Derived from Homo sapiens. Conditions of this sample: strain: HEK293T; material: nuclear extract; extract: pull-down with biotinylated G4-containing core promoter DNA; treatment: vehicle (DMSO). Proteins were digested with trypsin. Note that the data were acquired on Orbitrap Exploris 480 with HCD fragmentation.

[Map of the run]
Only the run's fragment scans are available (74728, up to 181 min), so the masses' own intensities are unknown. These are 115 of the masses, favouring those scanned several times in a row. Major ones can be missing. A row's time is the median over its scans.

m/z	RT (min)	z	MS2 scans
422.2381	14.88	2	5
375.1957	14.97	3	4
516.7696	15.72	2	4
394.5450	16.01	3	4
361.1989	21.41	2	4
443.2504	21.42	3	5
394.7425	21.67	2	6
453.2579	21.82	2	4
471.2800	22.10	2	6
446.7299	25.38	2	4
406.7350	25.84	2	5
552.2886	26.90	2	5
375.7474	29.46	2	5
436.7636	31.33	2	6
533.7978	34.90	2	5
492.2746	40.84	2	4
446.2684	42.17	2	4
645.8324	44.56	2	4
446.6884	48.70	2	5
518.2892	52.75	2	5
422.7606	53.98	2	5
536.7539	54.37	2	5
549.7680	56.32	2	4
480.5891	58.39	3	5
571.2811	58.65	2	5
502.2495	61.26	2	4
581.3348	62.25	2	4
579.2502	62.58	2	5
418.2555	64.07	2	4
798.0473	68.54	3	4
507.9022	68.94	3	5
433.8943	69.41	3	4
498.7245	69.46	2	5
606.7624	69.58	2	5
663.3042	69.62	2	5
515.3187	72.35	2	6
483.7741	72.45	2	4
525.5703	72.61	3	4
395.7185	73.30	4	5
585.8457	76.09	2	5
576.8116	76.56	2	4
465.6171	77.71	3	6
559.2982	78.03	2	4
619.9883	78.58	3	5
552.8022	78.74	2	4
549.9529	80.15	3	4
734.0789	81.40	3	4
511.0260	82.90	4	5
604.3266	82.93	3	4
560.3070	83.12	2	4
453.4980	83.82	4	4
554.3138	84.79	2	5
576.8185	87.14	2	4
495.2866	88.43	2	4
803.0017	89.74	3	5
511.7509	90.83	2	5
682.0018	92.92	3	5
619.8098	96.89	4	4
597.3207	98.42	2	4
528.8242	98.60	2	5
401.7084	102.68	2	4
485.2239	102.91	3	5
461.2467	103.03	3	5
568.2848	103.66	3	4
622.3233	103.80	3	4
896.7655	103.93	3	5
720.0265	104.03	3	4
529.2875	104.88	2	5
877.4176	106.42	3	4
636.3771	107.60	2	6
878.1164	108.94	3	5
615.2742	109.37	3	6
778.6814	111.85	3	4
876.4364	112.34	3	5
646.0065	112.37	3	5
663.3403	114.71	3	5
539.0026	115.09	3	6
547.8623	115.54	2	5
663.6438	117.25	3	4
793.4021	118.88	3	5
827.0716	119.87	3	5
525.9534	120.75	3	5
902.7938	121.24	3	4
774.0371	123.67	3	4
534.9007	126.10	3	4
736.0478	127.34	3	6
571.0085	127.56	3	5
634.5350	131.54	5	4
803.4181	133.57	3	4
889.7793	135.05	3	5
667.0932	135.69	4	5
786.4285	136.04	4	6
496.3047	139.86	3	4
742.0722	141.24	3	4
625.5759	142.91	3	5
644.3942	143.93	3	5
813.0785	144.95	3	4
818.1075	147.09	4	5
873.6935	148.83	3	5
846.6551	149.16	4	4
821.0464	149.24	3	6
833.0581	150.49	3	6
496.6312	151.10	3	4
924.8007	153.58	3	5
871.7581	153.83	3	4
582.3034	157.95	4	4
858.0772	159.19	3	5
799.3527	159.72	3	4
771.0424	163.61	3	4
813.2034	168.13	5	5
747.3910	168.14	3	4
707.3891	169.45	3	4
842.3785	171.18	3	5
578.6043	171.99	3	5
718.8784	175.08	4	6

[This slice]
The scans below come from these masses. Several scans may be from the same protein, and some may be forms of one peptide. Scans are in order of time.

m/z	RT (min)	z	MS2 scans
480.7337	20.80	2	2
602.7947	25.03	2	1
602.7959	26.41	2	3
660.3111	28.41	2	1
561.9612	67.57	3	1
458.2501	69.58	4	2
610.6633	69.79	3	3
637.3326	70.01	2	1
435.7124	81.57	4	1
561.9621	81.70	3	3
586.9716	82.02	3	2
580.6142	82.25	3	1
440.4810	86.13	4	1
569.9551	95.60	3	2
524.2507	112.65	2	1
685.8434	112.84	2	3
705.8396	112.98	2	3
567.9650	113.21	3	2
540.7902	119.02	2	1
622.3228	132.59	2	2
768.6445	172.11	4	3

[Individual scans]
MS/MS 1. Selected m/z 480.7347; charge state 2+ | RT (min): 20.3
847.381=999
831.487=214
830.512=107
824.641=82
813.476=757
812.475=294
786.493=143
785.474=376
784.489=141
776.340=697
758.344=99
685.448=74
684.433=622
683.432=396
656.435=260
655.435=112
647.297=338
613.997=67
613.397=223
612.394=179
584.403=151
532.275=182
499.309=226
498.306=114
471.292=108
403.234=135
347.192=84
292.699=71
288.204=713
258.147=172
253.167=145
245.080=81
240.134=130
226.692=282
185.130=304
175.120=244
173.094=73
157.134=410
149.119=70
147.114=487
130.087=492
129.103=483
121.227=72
Putative peptide: IAEDEDLR (confidence 0.99)
From: X-ray repair cross-complementing protein 6 (XRCC6, P12956)
Peak annotations:
* 157.134 = a2
* 175.120 = y1
* 185.130 = b2
* 288.204 = y2
* 403.234 = y3
* 532.275 = y4
* 647.297 = y5
* 758.344 = y6-H2O
* 776.340 = y6
* 847.381 = y7

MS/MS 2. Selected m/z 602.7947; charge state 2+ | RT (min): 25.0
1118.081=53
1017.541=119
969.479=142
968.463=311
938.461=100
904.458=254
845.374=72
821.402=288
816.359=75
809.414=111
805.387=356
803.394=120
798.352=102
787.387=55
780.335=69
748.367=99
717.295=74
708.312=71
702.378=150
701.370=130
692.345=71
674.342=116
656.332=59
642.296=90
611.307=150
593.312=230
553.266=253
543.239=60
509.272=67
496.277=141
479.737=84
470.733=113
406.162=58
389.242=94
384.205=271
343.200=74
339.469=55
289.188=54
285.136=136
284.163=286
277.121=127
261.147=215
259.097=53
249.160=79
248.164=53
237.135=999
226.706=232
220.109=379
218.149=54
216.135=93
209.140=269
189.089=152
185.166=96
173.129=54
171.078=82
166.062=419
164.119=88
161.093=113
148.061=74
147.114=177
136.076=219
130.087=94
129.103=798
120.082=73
Putative peptide: VHFEESSKLE (confidence 0.99)
From: X-ray repair cross-complementing protein 6 (XRCC6, P12956)
Peak annotations:
* 120.082 = imm. F
* 148.061 = y1
* 209.140 = a2
* 237.135 = b2
* 261.147 = y2
* 384.205 = b3
* 389.242 = y3
* 406.162 = internal FEE
* 553.266 = y9(2+)
* 642.296 = b5
* 674.342 = y6-H2O
* 692.345 = y6
* 798.352 = b7-H2O
* 803.394 = y7-H2O
* 816.359 = b7
* 821.402 = y7
* 968.463 = y8

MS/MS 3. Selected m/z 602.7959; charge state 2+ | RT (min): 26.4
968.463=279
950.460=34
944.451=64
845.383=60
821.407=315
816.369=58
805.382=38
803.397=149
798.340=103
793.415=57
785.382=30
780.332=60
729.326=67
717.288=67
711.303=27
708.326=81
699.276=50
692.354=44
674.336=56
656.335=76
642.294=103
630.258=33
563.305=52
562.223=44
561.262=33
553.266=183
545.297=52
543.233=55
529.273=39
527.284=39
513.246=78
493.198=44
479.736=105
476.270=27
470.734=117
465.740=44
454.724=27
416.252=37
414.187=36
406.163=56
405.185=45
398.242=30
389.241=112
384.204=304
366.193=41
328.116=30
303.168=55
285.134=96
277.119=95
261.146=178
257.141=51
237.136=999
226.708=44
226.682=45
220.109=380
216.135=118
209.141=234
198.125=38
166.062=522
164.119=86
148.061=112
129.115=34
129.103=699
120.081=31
The same precursor as scan 2. Recurring here: that scan's b3, b5, y1, y2, y3, y6, y8 and y9(2+).
Putative peptide: VHFEESSKLE (confidence 0.99)
From: X-ray repair cross-complementing protein 6 (XRCC6, P12956)
Peak annotations:
* 120.081 = imm. F
* 148.061 = y1
* 198.125 = internal SK-H2O
* 209.141 = a2
* 216.135 = internal SK
* 237.136 = b2
* 257.141 = internal HF-CO
* 261.146 = y2
* 277.119 = internal FE
* 285.134 = internal HF
* 303.168 = internal SSK
* 366.193 = b3-H2O
* 384.204 = b3
* 389.241 = y3
* 406.163 = internal FEE
* 416.252 = internal SSKL
* 476.270 = y4
* 493.198 = internal FEES
* 513.246 = b4
* 529.273 = b9(2+)
* 545.297 = y5-H2O
* 553.266 = y9(2+)
* 563.305 = y5
* 642.294 = b5
* 674.336 = y6-H2O
* 692.354 = y6
* 711.303 = b6-H2O
* 729.326 = b6
* 798.340 = b7-H2O
* 944.451 = b8
* 950.460 = y8-H2O
* 968.463 = y8

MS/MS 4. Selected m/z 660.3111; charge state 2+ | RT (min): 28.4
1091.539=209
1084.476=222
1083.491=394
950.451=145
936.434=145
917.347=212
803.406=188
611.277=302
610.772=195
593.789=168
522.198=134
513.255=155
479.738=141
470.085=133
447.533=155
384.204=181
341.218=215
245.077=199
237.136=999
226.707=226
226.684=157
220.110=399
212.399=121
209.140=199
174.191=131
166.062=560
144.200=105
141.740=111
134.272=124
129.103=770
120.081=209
Compared with scan 3, this peptide measures about 115.03 Da heavier. Shared peaks include that scan's b2, b3 and b4. Shifted by that mass, divided by the ion's charge: that scan's y8 to 1083.491 (y9 here), y9(2+) to 610.772 (y10(2+) here).
Putative peptide: VHFEESSKLED (confidence 0.99)
From: X-ray repair cross-complementing protein 6 (XRCC6, P12956)
Peak annotations:
* 120.081 = imm. F
* 209.140 = a2
* 237.136 = b2
* 245.077 = y2-H2O
* 384.204 = b3
* 513.255 = b4
* 593.789 = b10(2+)
* 610.772 = y10(2+)
* 936.434 = y8
* 1083.491 = y9

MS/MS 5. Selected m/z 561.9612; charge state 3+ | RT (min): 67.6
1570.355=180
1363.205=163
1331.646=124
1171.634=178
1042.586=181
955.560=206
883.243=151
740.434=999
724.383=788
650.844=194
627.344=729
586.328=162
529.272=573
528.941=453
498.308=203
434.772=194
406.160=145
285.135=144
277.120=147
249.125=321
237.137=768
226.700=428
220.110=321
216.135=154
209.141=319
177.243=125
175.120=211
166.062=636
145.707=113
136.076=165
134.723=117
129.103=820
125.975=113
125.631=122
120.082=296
Against scan 3, the neutral mass is about 479.28 Da heavier. Recurring here: scan 3's b2 and b9(2+). Moved by the same mass: that scan's y1 to 627.344 (y5 here), y2 to 740.434 (y6 here), y4 to 955.560 (y8 here), y5 to 1042.586 (y9 here), y6 to 1171.634 (y10 here).
Putative peptide: VHFEESSKLED(-h2o)LLR (confidence 0.85); else something unlisted (confidence 0.15)
From: X-ray repair cross-complementing protein 6 (XRCC6, P12956)
Peak annotations:
* 120.082 = imm. F
* 175.120 = y1
* 209.141 = a2
* 216.135 = internal SK
* 237.137 = b2
* 249.125 = internal FE-CO
* 277.120 = internal FE
* 285.135 = internal HF
* 406.160 = internal FEE
* 434.772 = y7(2+)
* 498.308 = y4
* 528.941 = y13(3+)
* 529.272 = b9(2+)
* 586.328 = y10(2+)
* 627.344 = y5
* 650.844 = y11(2+)
* 724.383 = y12(2+)
* 740.434 = y6
* 955.560 = y8
* 1042.586 = y9
* 1171.634 = y10

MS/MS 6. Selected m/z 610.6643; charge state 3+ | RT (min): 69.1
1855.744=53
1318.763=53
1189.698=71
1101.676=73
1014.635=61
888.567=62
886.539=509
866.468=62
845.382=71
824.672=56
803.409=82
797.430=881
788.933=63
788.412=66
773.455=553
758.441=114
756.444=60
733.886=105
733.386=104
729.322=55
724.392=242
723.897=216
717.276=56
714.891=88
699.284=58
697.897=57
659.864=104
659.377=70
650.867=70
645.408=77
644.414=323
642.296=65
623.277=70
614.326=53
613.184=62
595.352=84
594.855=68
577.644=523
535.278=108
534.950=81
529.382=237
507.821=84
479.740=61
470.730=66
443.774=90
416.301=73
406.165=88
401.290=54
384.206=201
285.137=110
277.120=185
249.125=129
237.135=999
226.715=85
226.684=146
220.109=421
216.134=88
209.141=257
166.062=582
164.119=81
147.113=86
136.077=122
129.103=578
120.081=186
Compared with scan 3, this peptide measures about 625.39 Da heavier. Recurring here: that scan's b2, b3, b5 and b6. Moved by the same mass: scan 3's y1 to 773.455 (y6 here), y2 to 886.539 (y7 here), y3 to 1014.635 (y8 here), y4 to 1101.676 (y9 here).
Putative peptide: VHFEESSKLEDLLRK (confidence 0.99)
From: X-ray repair cross-complementing protein 6 (XRCC6, P12956)
Peak annotations:
* 120.081 = imm. F
* 129.103 = y1-H2O
* 147.113 = y1
* 209.141 = a2
* 216.134 = internal SK
* 237.135 = b2
* 249.125 = internal FE-CO
* 277.120 = internal FE
* 285.137 = internal HF
* 384.206 = b3
* 406.165 = internal FEE
* 416.301 = y3
* 443.774 = y7(2+)
* 507.821 = y8(2+)
* 529.382 = y4
* 577.644 = y14(3+)
* 594.855 = y10(2+)
* 595.352 = y10(2+)+i
* 642.296 = b5
* 644.414 = y5
* 650.867 = y11-NH3(2+)
* 659.377 = y11(2+)
* 714.891 = y12-H2O(2+)
* 723.897 = y12(2+)
* 724.392 = y12(2+)+i
* 729.322 = b6
* 773.455 = y6
* 797.430 = y13(2+)
* 886.539 = y7
* 1014.635 = y8
* 1101.676 = y9

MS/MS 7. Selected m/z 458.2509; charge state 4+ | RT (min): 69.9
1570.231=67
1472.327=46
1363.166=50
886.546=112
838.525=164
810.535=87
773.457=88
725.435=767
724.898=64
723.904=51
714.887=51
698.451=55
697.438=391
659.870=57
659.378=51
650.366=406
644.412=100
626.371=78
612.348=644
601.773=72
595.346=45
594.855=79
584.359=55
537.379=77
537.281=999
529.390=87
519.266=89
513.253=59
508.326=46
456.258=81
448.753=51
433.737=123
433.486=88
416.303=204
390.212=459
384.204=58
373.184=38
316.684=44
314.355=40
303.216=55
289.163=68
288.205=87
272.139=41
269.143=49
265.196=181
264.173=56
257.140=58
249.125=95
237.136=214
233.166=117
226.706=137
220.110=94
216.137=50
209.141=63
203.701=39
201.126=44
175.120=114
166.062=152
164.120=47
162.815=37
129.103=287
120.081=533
The same neutral mass as scan 6, at another charge. Recurring here: scan 6's y3, y4, y5, y6, y7, y10(2+), y11(2+) and y12(2+).
Putative peptide: VHFEESSKLEDLLRK (confidence 0.99)
From: X-ray repair cross-complementing protein 6 (XRCC6, P12956)
Peak annotations:
* 120.081 = imm. F
* 129.103 = y1-H2O
* 209.141 = a2
* 237.136 = b2
* 265.196 = y4(2+)
* 303.216 = y2
* 384.204 = b3
* 416.303 = y3
* 433.486 = y14(4+)
* 433.737 = y14(4+)+i
* 513.253 = b4
* 529.390 = y4
* 594.855 = y10(2+)
* 644.412 = y5
* 650.366 = y11-H2O(2+)
* 659.378 = y11(2+)
* 714.887 = y12-H2O(2+)
* 723.904 = y12(2+)
* 773.457 = y6
* 886.546 = y7
Probably mixed in: LRGEVGLLFTNR, charge 3, m/z 458.93; its peaks: y1 175.120, y2 289.163, y3 390.212, b4 456.258, y4 537.281, b6 612.348, b7 725.435, b8 838.525

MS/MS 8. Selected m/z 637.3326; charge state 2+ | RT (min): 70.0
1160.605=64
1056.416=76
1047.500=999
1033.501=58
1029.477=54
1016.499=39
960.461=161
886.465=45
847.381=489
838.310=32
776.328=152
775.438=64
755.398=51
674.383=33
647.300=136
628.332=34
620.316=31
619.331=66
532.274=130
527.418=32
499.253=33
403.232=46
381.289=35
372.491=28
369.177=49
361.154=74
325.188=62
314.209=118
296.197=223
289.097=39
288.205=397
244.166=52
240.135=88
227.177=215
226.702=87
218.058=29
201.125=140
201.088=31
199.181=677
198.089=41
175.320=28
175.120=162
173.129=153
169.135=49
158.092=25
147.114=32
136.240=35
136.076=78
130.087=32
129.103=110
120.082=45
Against scan 1, this peptide measures about 313.20 Da heavier. Recurring here: that scan's y1, y2, y3, y4, y5 and y7.
Putative peptide: IISIAEDEDLR (confidence 0.99)
From: X-ray repair cross-complementing protein 6 (XRCC6, P12956)
Peak annotations:
* 158.092 = y1-NH3
* 173.129 = internal IS-CO
* 175.120 = y1
* 199.181 = a2
* 201.088 = internal AE
* 201.125 = internal IS
* 227.177 = b2
* 288.205 = y2
* 296.197 = b3-H2O
* 314.209 = b3
* 403.232 = y3
* 532.274 = y4
* 628.332 = parent-H2O(2+)
* 647.300 = y5
* 847.381 = y7
* 960.461 = y8
* 1029.477 = y9-H2O
* 1047.500 = y9

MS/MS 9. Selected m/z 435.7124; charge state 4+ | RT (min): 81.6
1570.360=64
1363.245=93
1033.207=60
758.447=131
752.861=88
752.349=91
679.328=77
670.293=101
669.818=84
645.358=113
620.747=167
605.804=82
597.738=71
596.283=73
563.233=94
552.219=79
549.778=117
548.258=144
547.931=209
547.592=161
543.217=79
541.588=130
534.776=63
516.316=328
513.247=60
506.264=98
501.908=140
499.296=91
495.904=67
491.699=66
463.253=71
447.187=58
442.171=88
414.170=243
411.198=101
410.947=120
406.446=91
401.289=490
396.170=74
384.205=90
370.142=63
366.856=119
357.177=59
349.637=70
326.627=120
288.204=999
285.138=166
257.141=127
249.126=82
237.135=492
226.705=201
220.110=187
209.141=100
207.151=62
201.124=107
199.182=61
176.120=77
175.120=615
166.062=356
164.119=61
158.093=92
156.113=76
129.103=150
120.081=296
Putative peptide: no reliable match

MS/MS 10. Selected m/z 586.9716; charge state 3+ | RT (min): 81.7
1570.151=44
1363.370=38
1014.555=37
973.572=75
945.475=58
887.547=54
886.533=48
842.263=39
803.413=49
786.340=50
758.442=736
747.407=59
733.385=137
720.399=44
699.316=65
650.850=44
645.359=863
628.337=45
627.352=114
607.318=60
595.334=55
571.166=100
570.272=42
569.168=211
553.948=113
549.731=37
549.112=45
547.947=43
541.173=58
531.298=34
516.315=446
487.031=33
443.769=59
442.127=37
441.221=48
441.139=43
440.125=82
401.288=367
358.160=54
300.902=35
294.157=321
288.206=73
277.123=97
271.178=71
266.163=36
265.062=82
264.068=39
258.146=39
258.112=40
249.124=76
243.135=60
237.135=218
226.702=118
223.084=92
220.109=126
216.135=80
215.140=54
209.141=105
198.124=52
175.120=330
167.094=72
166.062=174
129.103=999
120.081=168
Putative peptide: (cam)-VHFEESSKLEDLLR (confidence 0.55); else VH(cam)FEESSKLEDLLR (confidence 0.15); else something unlisted (confidence 0.30)
Same sequence; the site is what is uncertain.
From: X-ray repair cross-complementing protein 6 (XRCC6, P12956), if the peptide is right
Peak annotations for the first candidate:
* 120.081 = imm. F
* 129.103 = a1
* 175.120 = y1
* 198.124 = internal SK-H2O
* 215.140 = internal LE-CO
* 216.135 = internal SK
* 243.135 = internal LE
* 266.163 = a2
* 271.178 = y2-NH3
* 288.206 = y2
* 294.157 = b2
* 358.160 = internal LED
* 401.288 = y3
* 441.221 = b3
* 443.769 = y7(2+)
* 516.315 = y4
* 570.272 = b4
* 595.334 = y10(2+)
* 627.352 = y5-H2O
* 628.337 = y5-NH3
* 645.359 = y5
* 650.850 = y11-H2O(2+)
* 699.316 = b5
* 733.385 = y12(2+)
* 758.442 = y6
* 786.340 = b6
* 886.533 = y7
* 973.572 = y8

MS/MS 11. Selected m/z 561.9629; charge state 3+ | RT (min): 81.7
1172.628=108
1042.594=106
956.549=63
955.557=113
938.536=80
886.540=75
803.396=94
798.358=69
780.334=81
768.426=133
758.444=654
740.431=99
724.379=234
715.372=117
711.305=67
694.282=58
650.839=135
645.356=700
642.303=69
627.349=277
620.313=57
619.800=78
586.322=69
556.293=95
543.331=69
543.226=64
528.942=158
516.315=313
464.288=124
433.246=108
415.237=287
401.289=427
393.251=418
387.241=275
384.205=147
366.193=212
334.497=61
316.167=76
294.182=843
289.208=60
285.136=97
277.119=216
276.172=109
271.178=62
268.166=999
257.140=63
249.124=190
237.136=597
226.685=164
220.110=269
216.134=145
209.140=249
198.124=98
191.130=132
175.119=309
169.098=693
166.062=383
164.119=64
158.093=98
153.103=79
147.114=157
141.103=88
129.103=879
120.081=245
Same precursor as scan 5, but 14 min later. A modification may sit on another residue here, which would move the fragments between the two sites. The peaks in common include that scan's b2, y1, y8, y9, y10(2+), y11(2+), y12(2+) and y13(3+).
Putative peptide: VHFEESS(-h2o)KLEDLLR (confidence 0.65); else VHFEES(-h2o)SKLEDLLR (confidence 0.20); else VHFEE(-h2o)SSKLEDLLR (confidence 0.05)
Same sequence; the site is what is uncertain.
From: X-ray repair cross-complementing protein 6 (XRCC6, P12956)
Peak annotations for the first candidate:
* 120.081 = imm. F
* 158.093 = y1-NH3
* 175.119 = y1
* 198.124 = internal S(-h2o)K
* 209.140 = a2
* 237.136 = b2
* 249.124 = internal FE-CO
* 257.140 = internal HF-CO
* 271.178 = y2-NH3
* 277.119 = internal FE
* 285.136 = internal HF
* 366.193 = b3-H2O
* 384.205 = b3
* 401.289 = y3
* 516.315 = y4
* 528.942 = y13(3+)
* 543.226 = internal HFEE
* 556.293 = parent-NH3(3+)
* 586.322 = y10(2+)
* 627.349 = y5-H2O
* 642.303 = b11(2+)
* 645.356 = y5
* 650.839 = y11(2+)
* 711.305 = b6-H2O
* 715.372 = y12-H2O(2+)
* 724.379 = y12(2+)
* 740.431 = y6-H2O
* 758.444 = y6
* 780.334 = b7-H2O
* 886.540 = y7
* 938.536 = y8-NH3
* 955.557 = y8
* 1042.594 = y9

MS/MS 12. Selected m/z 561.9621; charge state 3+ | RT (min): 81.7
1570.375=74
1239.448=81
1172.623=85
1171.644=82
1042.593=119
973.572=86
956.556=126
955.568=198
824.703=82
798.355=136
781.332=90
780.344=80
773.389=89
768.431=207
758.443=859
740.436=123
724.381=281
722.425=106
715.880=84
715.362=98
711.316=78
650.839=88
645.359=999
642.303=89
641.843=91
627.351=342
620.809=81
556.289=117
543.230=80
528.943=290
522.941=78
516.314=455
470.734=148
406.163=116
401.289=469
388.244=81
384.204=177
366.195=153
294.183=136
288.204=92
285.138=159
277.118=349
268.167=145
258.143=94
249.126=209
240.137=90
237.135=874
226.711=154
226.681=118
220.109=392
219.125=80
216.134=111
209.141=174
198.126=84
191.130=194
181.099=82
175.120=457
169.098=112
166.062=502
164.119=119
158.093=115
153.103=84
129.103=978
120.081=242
Putative peptide: VHFEES(-h2o)SKLEDLLR (confidence 0.45); else VHFEESS(-h2o)KLEDLLR (confidence 0.20); else VHFEE(-h2o)SSKLEDLLR (confidence 0.15); else VHFE(-h2o)ESSKLEDLLR (confidence 0.10)
Same sequence; the site is what is uncertain.
From: X-ray repair cross-complementing protein 6 (XRCC6, P12956)
Peak annotations for the first candidate:
* 120.081 = imm. F
* 158.093 = y1-NH3
* 175.120 = y1
* 198.126 = internal SK-H2O
* 209.141 = a2
* 216.134 = internal SK
* 219.125 = b2-H2O
* 237.135 = b2
* 249.126 = internal FE-CO
* 277.118 = internal FE
* 285.138 = internal HF
* 288.204 = y2
* 366.195 = b3-H2O
* 384.204 = b3
* 401.289 = y3
* 406.163 = internal FEE
* 516.314 = y4
* 528.943 = y13(3+)
* 556.289 = parent-NH3(3+)
* 627.351 = y5-H2O
* 641.843 = y11-H2O(2+)
* 642.303 = b11(2+)
* 645.359 = y5
* 650.839 = y11(2+)
* 711.316 = b6
* 724.381 = y12(2+)
* 740.436 = y6-H2O
* 758.443 = y6
* 955.568 = y8-H2O
* 956.556 = y8-NH3
* 973.572 = y8
* 1042.593 = y9
* 1171.644 = y10

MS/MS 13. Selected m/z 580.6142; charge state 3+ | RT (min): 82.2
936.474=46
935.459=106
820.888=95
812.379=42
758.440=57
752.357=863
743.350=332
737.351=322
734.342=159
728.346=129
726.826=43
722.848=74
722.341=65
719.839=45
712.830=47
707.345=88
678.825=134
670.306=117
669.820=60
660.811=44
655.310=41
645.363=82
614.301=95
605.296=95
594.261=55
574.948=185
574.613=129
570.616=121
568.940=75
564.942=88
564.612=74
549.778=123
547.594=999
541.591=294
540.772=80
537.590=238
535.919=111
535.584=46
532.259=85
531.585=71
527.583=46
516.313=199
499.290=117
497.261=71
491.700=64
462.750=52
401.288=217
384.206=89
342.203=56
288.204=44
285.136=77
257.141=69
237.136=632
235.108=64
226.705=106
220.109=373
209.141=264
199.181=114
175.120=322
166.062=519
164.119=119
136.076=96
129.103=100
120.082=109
Putative peptide: unidentified

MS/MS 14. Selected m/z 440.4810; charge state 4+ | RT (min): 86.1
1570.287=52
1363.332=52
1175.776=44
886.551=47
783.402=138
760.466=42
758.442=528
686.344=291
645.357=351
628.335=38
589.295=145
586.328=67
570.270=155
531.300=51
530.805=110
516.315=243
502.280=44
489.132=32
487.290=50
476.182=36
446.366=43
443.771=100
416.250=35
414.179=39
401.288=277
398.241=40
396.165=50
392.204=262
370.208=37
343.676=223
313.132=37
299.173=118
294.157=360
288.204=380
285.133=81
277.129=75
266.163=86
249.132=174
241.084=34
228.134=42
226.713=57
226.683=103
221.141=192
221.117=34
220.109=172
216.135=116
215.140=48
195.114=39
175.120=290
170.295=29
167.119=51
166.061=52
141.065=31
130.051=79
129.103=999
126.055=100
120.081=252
Putative peptide: VH(cam)FEESSKLEDLLR (confidence 0.45); else (cam)-VHFEESSKLEDLLR (confidence 0.25); else something unlisted (confidence 0.30)
Same sequence; the site is what is uncertain.
From: X-ray repair cross-complementing protein 6 (XRCC6, P12956), if the peptide is right
Peak annotations for the first candidate:
* 120.081 = imm. F
* 175.120 = y1
* 216.135 = internal SK
* 221.117 = b3(2+)
* 266.163 = a2
* 288.204 = y2
* 294.157 = b2
* 401.288 = y3
* 416.250 = internal SSKL
* 443.771 = y7(2+)
* 487.290 = y8(2+)
* 516.315 = y4
* 530.805 = y9(2+)
* 570.270 = b4
* 586.328 = y10-H2O(2+)
* 628.335 = y5-NH3
* 645.357 = y5
* 758.442 = y6

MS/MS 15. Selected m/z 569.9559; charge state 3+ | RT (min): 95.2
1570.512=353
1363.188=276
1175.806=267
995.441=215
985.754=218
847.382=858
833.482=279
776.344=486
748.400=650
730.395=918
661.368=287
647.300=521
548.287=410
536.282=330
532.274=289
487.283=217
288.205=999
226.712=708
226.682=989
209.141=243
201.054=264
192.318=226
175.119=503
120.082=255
Relative to scan 8, the neutral mass is about 434.20 Da heavier. The peaks in common include scan 8's y1, y2, y4, y5 and y7. Moved by the same mass: scan 8's b2 to 661.368 (b5 here), b3 to 748.400 (b6 here).
Putative peptide: YRDIISIAEDEDLR (confidence 0.99)
From: X-ray repair cross-complementing protein 6 (XRCC6, P12956)
Peak annotations:
* 175.119 = y1
* 288.205 = y2
* 532.274 = y4
* 548.287 = b4
* 647.300 = y5
* 661.368 = b5
* 730.395 = b6-H2O
* 748.400 = b6
* 776.344 = y6
* 847.382 = y7

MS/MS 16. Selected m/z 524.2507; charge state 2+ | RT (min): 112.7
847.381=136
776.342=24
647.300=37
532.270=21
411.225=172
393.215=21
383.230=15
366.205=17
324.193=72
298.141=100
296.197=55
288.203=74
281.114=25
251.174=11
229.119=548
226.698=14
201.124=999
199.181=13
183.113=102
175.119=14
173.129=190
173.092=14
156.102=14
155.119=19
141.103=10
Compared with scan 1, the neutral mass is about 87.03 Da heavier. Shared peaks include that scan's y1, y2, y4, y5, y6 and y7.
Putative peptide: SIAEDEDLR (confidence 0.99)
From: X-ray repair cross-complementing protein 6 (XRCC6, P12956)
Peak annotations:
* 173.129 = a2
* 175.119 = y1
* 183.113 = b2-H2O
* 201.124 = b2
* 229.119 = internal DL
* 288.203 = y2
* 532.270 = y4
* 647.300 = y5
* 776.342 = y6
* 847.381 = y7

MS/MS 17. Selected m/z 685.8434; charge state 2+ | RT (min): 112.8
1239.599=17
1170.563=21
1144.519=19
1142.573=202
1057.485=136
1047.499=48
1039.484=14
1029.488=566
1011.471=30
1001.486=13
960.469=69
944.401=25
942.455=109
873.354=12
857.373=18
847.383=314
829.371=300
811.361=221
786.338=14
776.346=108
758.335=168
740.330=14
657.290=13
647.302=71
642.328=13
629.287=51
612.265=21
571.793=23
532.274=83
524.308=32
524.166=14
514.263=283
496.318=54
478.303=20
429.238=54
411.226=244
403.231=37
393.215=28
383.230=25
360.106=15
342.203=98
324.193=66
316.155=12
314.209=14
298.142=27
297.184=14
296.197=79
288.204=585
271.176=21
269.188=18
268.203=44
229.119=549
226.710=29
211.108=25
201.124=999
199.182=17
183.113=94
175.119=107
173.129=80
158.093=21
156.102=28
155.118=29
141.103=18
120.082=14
Putative peptide: DIISIAED(-h2o)EDLR (confidence 0.45); else DIISIAE(-h2o)DEDLR (confidence 0.20); else DIIS(-h2o)IAEDEDLR (confidence 0.20); else DIISIAEDE(-h2o)DLR (confidence 0.05)
Same sequence; the site is what is uncertain.
From: X-ray repair cross-complementing protein 6 (XRCC6, P12956)
Peak annotations for the first candidate:
* 158.093 = y1-NH3
* 175.119 = y1
* 201.124 = a2
* 211.108 = b2-H2O
* 229.119 = b2
* 271.176 = y2-NH3
* 288.204 = y2
* 314.209 = a3
* 324.193 = b3-H2O
* 342.203 = b3
* 403.231 = y3
* 411.226 = b4-H2O
* 429.238 = b4
* 514.263 = y4-H2O
* 524.308 = b5-H2O
* 532.274 = y4
* 571.793 = y10(2+)
* 612.265 = y5-NH3
* 629.287 = y5
* 740.330 = y6-H2O
* 758.335 = y6
* 811.361 = y7-H2O
* 829.371 = y7
* 942.455 = y8
* 1011.471 = y9-H2O
* 1029.488 = y9
* 1142.573 = y10

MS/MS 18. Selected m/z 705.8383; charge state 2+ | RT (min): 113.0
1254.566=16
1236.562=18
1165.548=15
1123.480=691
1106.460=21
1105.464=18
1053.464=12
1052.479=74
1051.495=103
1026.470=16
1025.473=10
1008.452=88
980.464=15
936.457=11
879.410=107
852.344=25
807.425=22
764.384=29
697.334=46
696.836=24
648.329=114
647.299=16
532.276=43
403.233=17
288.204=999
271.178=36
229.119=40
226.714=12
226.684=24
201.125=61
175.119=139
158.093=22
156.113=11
Relative to scan 8, this peptide measures about 137.01 Da heavier. Shared peaks include scan 8's y1, y2, y3, y4 and y5.
Putative peptide: DIISIAEDEDLR plus a sodium ion in place of a proton (+21.982 Da), site not determined (confidence 0.90)
From: X-ray repair cross-complementing protein 6 (XRCC6, P12956)
Peak annotations:
* 158.093 = y1-NH3
* 175.119 = y1
* 201.125 = a2
* 229.119 = b2
* 271.178 = y2-NH3
* 288.204 = y2
* 403.233 = y3
* 532.276 = y4
* 647.299 = y5
* 648.329 = y11(2+)
* 696.836 = parent-H2O(2+)
* 697.334 = parent-NH3(2+)
* 764.384 = b7
* 852.344 = y7-NH3
* 879.410 = b8
* 980.464 = a9
* 1008.452 = b9
* 1105.464 = b10-H2O
* 1106.460 = b10-H2O+i
* 1123.480 = b10
* 1165.548 = y10-NH3
* 1236.562 = b11

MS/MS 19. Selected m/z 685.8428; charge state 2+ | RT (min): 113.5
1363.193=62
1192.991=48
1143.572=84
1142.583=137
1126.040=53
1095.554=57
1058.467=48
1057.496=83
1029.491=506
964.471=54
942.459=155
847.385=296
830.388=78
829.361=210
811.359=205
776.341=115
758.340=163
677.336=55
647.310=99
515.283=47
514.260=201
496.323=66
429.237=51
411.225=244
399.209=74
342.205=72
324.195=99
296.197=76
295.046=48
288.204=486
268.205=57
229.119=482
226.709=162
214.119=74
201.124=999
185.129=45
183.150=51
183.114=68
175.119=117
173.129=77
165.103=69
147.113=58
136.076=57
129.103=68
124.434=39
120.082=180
Putative peptide: no peptide assigned

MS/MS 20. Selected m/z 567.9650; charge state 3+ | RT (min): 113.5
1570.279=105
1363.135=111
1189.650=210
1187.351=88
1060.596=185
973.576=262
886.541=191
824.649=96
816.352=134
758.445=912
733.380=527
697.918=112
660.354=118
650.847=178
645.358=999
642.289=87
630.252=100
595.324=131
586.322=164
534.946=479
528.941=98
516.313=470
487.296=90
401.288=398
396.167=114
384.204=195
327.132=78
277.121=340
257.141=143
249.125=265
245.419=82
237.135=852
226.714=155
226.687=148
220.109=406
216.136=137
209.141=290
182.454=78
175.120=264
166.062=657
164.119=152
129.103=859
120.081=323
Relative to scan 5, the neutral mass is about 18.01 Da heavier. Recurring here: that scan's b2 and y1. Moved by the same mass: that scan's y4 to 516.313, y5 to 645.358, y6 to 758.445, y8 to 973.576, y9 to 1060.596.
Putative peptide: VHFEESSKLEDLLR (confidence 0.99)
From: X-ray repair cross-complementing protein 6 (XRCC6, P12956)
Peak annotations:
* 120.081 = imm. F
* 175.120 = y1
* 209.141 = a2
* 216.136 = internal SK
* 237.135 = b2
* 249.125 = internal FE-CO
* 277.121 = internal FE
* 384.204 = b3
* 401.288 = y3
* 487.296 = y8(2+)
* 516.313 = y4
* 534.946 = y13(3+)
* 586.322 = y10-H2O(2+)
* 595.324 = y10(2+)
* 642.289 = b5
* 645.358 = y5
* 650.847 = y11-H2O(2+)
* 733.380 = y12(2+)
* 758.445 = y6
* 816.352 = b7
* 886.541 = y7
* 973.576 = y8
* 1060.596 = y9
* 1189.650 = y10

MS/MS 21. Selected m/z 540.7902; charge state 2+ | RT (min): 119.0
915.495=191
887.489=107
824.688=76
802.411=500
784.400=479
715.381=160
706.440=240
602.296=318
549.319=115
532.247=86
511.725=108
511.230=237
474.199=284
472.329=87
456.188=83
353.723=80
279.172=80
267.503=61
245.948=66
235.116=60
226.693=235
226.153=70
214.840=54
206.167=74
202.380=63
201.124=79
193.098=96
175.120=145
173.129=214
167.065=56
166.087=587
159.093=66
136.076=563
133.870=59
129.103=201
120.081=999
Putative peptide: KPGGFDISLF (confidence 0.99)
From: X-ray repair cross-complementing protein 6 (XRCC6, P12956)
Peak annotations:
* 120.081 = imm. F
* 166.087 = y1
* 173.129 = internal IS-CO
* 201.124 = internal IS
* 226.153 = b2
* 279.172 = y2
* 474.199 = internal PGGFD
* 602.296 = b6
* 715.381 = b7
* 784.400 = b8-H2O
* 802.411 = b8
* 915.495 = b9

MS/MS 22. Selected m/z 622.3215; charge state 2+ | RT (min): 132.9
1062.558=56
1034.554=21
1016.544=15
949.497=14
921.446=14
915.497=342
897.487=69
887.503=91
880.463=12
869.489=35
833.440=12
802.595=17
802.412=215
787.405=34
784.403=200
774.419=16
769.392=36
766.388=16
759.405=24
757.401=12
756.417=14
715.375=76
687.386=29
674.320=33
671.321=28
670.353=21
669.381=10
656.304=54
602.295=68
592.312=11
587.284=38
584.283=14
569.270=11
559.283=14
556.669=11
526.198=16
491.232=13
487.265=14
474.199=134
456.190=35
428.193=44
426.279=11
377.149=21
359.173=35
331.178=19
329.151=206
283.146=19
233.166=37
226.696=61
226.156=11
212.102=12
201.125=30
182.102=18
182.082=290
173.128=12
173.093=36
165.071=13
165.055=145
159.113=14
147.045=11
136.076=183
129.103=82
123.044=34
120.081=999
Against scan 21, the neutral mass is about 163.06 Da heavier. Shared peaks include that scan's b2, b6, b7, b8 and b9. Shifted by that mass: scan 21's y1 to 329.151 (y2 here).
Putative peptide: KPGGFDISLFY (confidence 0.99)
From: X-ray repair cross-complementing protein 6 (XRCC6, P12956)
Peak annotations:
* 120.081 = imm. F
* 136.076 = imm. Y
* 173.128 = internal IS-CO
* 182.082 = y1
* 201.125 = internal IS
* 212.102 = internal PGG
* 226.156 = b2
* 329.151 = y2
* 359.173 = internal PGGF
* 377.149 = internal GGFD
* 474.199 = internal PGGFD
* 487.265 = b5
* 584.283 = b6-H2O
* 587.284 = internal PGGFDI
* 602.295 = b6
* 687.386 = a7
* 715.375 = b7
* 774.419 = a8
* 784.403 = b8-H2O
* 802.412 = b8
* 887.503 = a9
* 897.487 = b9-H2O
* 915.497 = b9
* 1062.558 = b10

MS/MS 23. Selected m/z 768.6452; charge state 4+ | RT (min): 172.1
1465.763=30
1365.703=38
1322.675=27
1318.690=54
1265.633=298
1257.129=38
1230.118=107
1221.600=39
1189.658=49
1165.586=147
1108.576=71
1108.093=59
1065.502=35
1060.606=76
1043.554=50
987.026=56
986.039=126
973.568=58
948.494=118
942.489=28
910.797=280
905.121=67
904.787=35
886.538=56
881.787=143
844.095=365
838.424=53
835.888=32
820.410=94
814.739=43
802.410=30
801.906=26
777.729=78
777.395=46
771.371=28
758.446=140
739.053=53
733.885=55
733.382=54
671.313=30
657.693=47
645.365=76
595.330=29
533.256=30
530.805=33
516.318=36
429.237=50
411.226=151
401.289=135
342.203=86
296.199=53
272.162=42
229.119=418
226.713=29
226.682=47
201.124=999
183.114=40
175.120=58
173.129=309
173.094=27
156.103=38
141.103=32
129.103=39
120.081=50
Relative to scan 20, this peptide measures about 1369.68 Da heavier. Recurring here: scan 20's y5, y6, y7, y8, y9, y10, y10(2+) and y12(2+).
Putative peptide: DIISIAEDEDLRVHFEESSKLEDLLR (confidence 0.99)
From: X-ray repair cross-complementing protein 6 (XRCC6, P12956)
Peak annotations:
* 120.081 = imm. F
* 175.120 = y1
* 201.124 = a2
* 229.119 = b2
* 272.162 = internal SIA
* 342.203 = b3
* 401.289 = y3
* 411.226 = b4-H2O
* 429.237 = b4
* 516.318 = y4
* 530.805 = y9(2+)
* 595.330 = y10(2+)
* 645.365 = y5
* 657.693 = y16(3+)
* 733.382 = y12(2+)
* 733.885 = y12(2+)+i
* 739.053 = y18(3+)
* 758.446 = y6
* 777.395 = y19(3+)
* 777.729 = y19(3+)+i
* 801.906 = y13(2+)
* 802.410 = y13(2+)+i
* 820.410 = y20(3+)
* 844.095 = y21(3+)
* 881.787 = y22(3+)
* 886.538 = y7
* 910.797 = y23(3+)
* 948.494 = y24(3+)
* 973.568 = y8
* 986.039 = y16(2+)
* 1043.554 = y17(2+)
* 1060.606 = y9
* 1108.093 = y18(2+)
* 1165.586 = y19(2+)
* 1189.658 = y10
* 1221.600 = y20-NH3(2+)
* 1230.118 = y20(2+)
* 1257.129 = y21-NH3(2+)
* 1265.633 = y21(2+)
* 1318.690 = y11
* 1365.703 = y23(2+)
* 1465.763 = y12

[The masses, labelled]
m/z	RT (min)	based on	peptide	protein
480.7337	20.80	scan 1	IAEDEDLR	XRCC6
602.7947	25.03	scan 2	VHFEESSKLE	XRCC6
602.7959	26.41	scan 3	VHFEESSKLE	XRCC6
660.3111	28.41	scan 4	VHFEESSKLED	XRCC6
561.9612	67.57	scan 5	VHFEESSKLED(-h2o)LLR	XRCC6
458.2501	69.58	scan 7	VHFEESSKLEDLLRK	XRCC6
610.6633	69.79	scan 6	VHFEESSKLEDLLRK	XRCC6
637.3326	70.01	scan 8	IISIAEDEDLR	XRCC6
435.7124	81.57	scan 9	unassigned	-
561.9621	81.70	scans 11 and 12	VHFEESS(-h2o)KLEDLLR (site uncertain)	XRCC6
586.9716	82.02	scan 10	(cam)-VHFEESSKLEDLLR (uncertain)	XRCC6, if the peptide is right
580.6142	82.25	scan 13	unassigned	-
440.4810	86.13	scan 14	VH(cam)FEESSKLEDLLR (only a guess)	XRCC6, if the peptide is right
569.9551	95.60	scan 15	YRDIISIAEDEDLR	XRCC6
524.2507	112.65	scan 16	SIAEDEDLR	XRCC6
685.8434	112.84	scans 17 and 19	DIISIAED(-h2o)EDLR (site uncertain)	XRCC6
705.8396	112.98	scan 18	DIISIAEDEDLR + a sodium ion in place of a proton (+21.982 Da) (site open)	XRCC6
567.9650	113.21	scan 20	VHFEESSKLEDLLR	XRCC6
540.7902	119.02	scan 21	KPGGFDISLF	XRCC6
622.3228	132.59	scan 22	KPGGFDISLFY	XRCC6
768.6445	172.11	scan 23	DIISIAEDEDLRVHFEESSKLEDLLR	XRCC6

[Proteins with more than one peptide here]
- Scans 1, 2, 3, 4, 5, 6, 7, 8, 11, 12, 15, 16, 17, 18, 20, 21, 22 and 23: 12 peptides of X-ray repair cross-complementing protein 6 (XRCC6, P12956). These scans cover residues 207-245 of its 609 residues. Scans 10 and 14 may belong here too.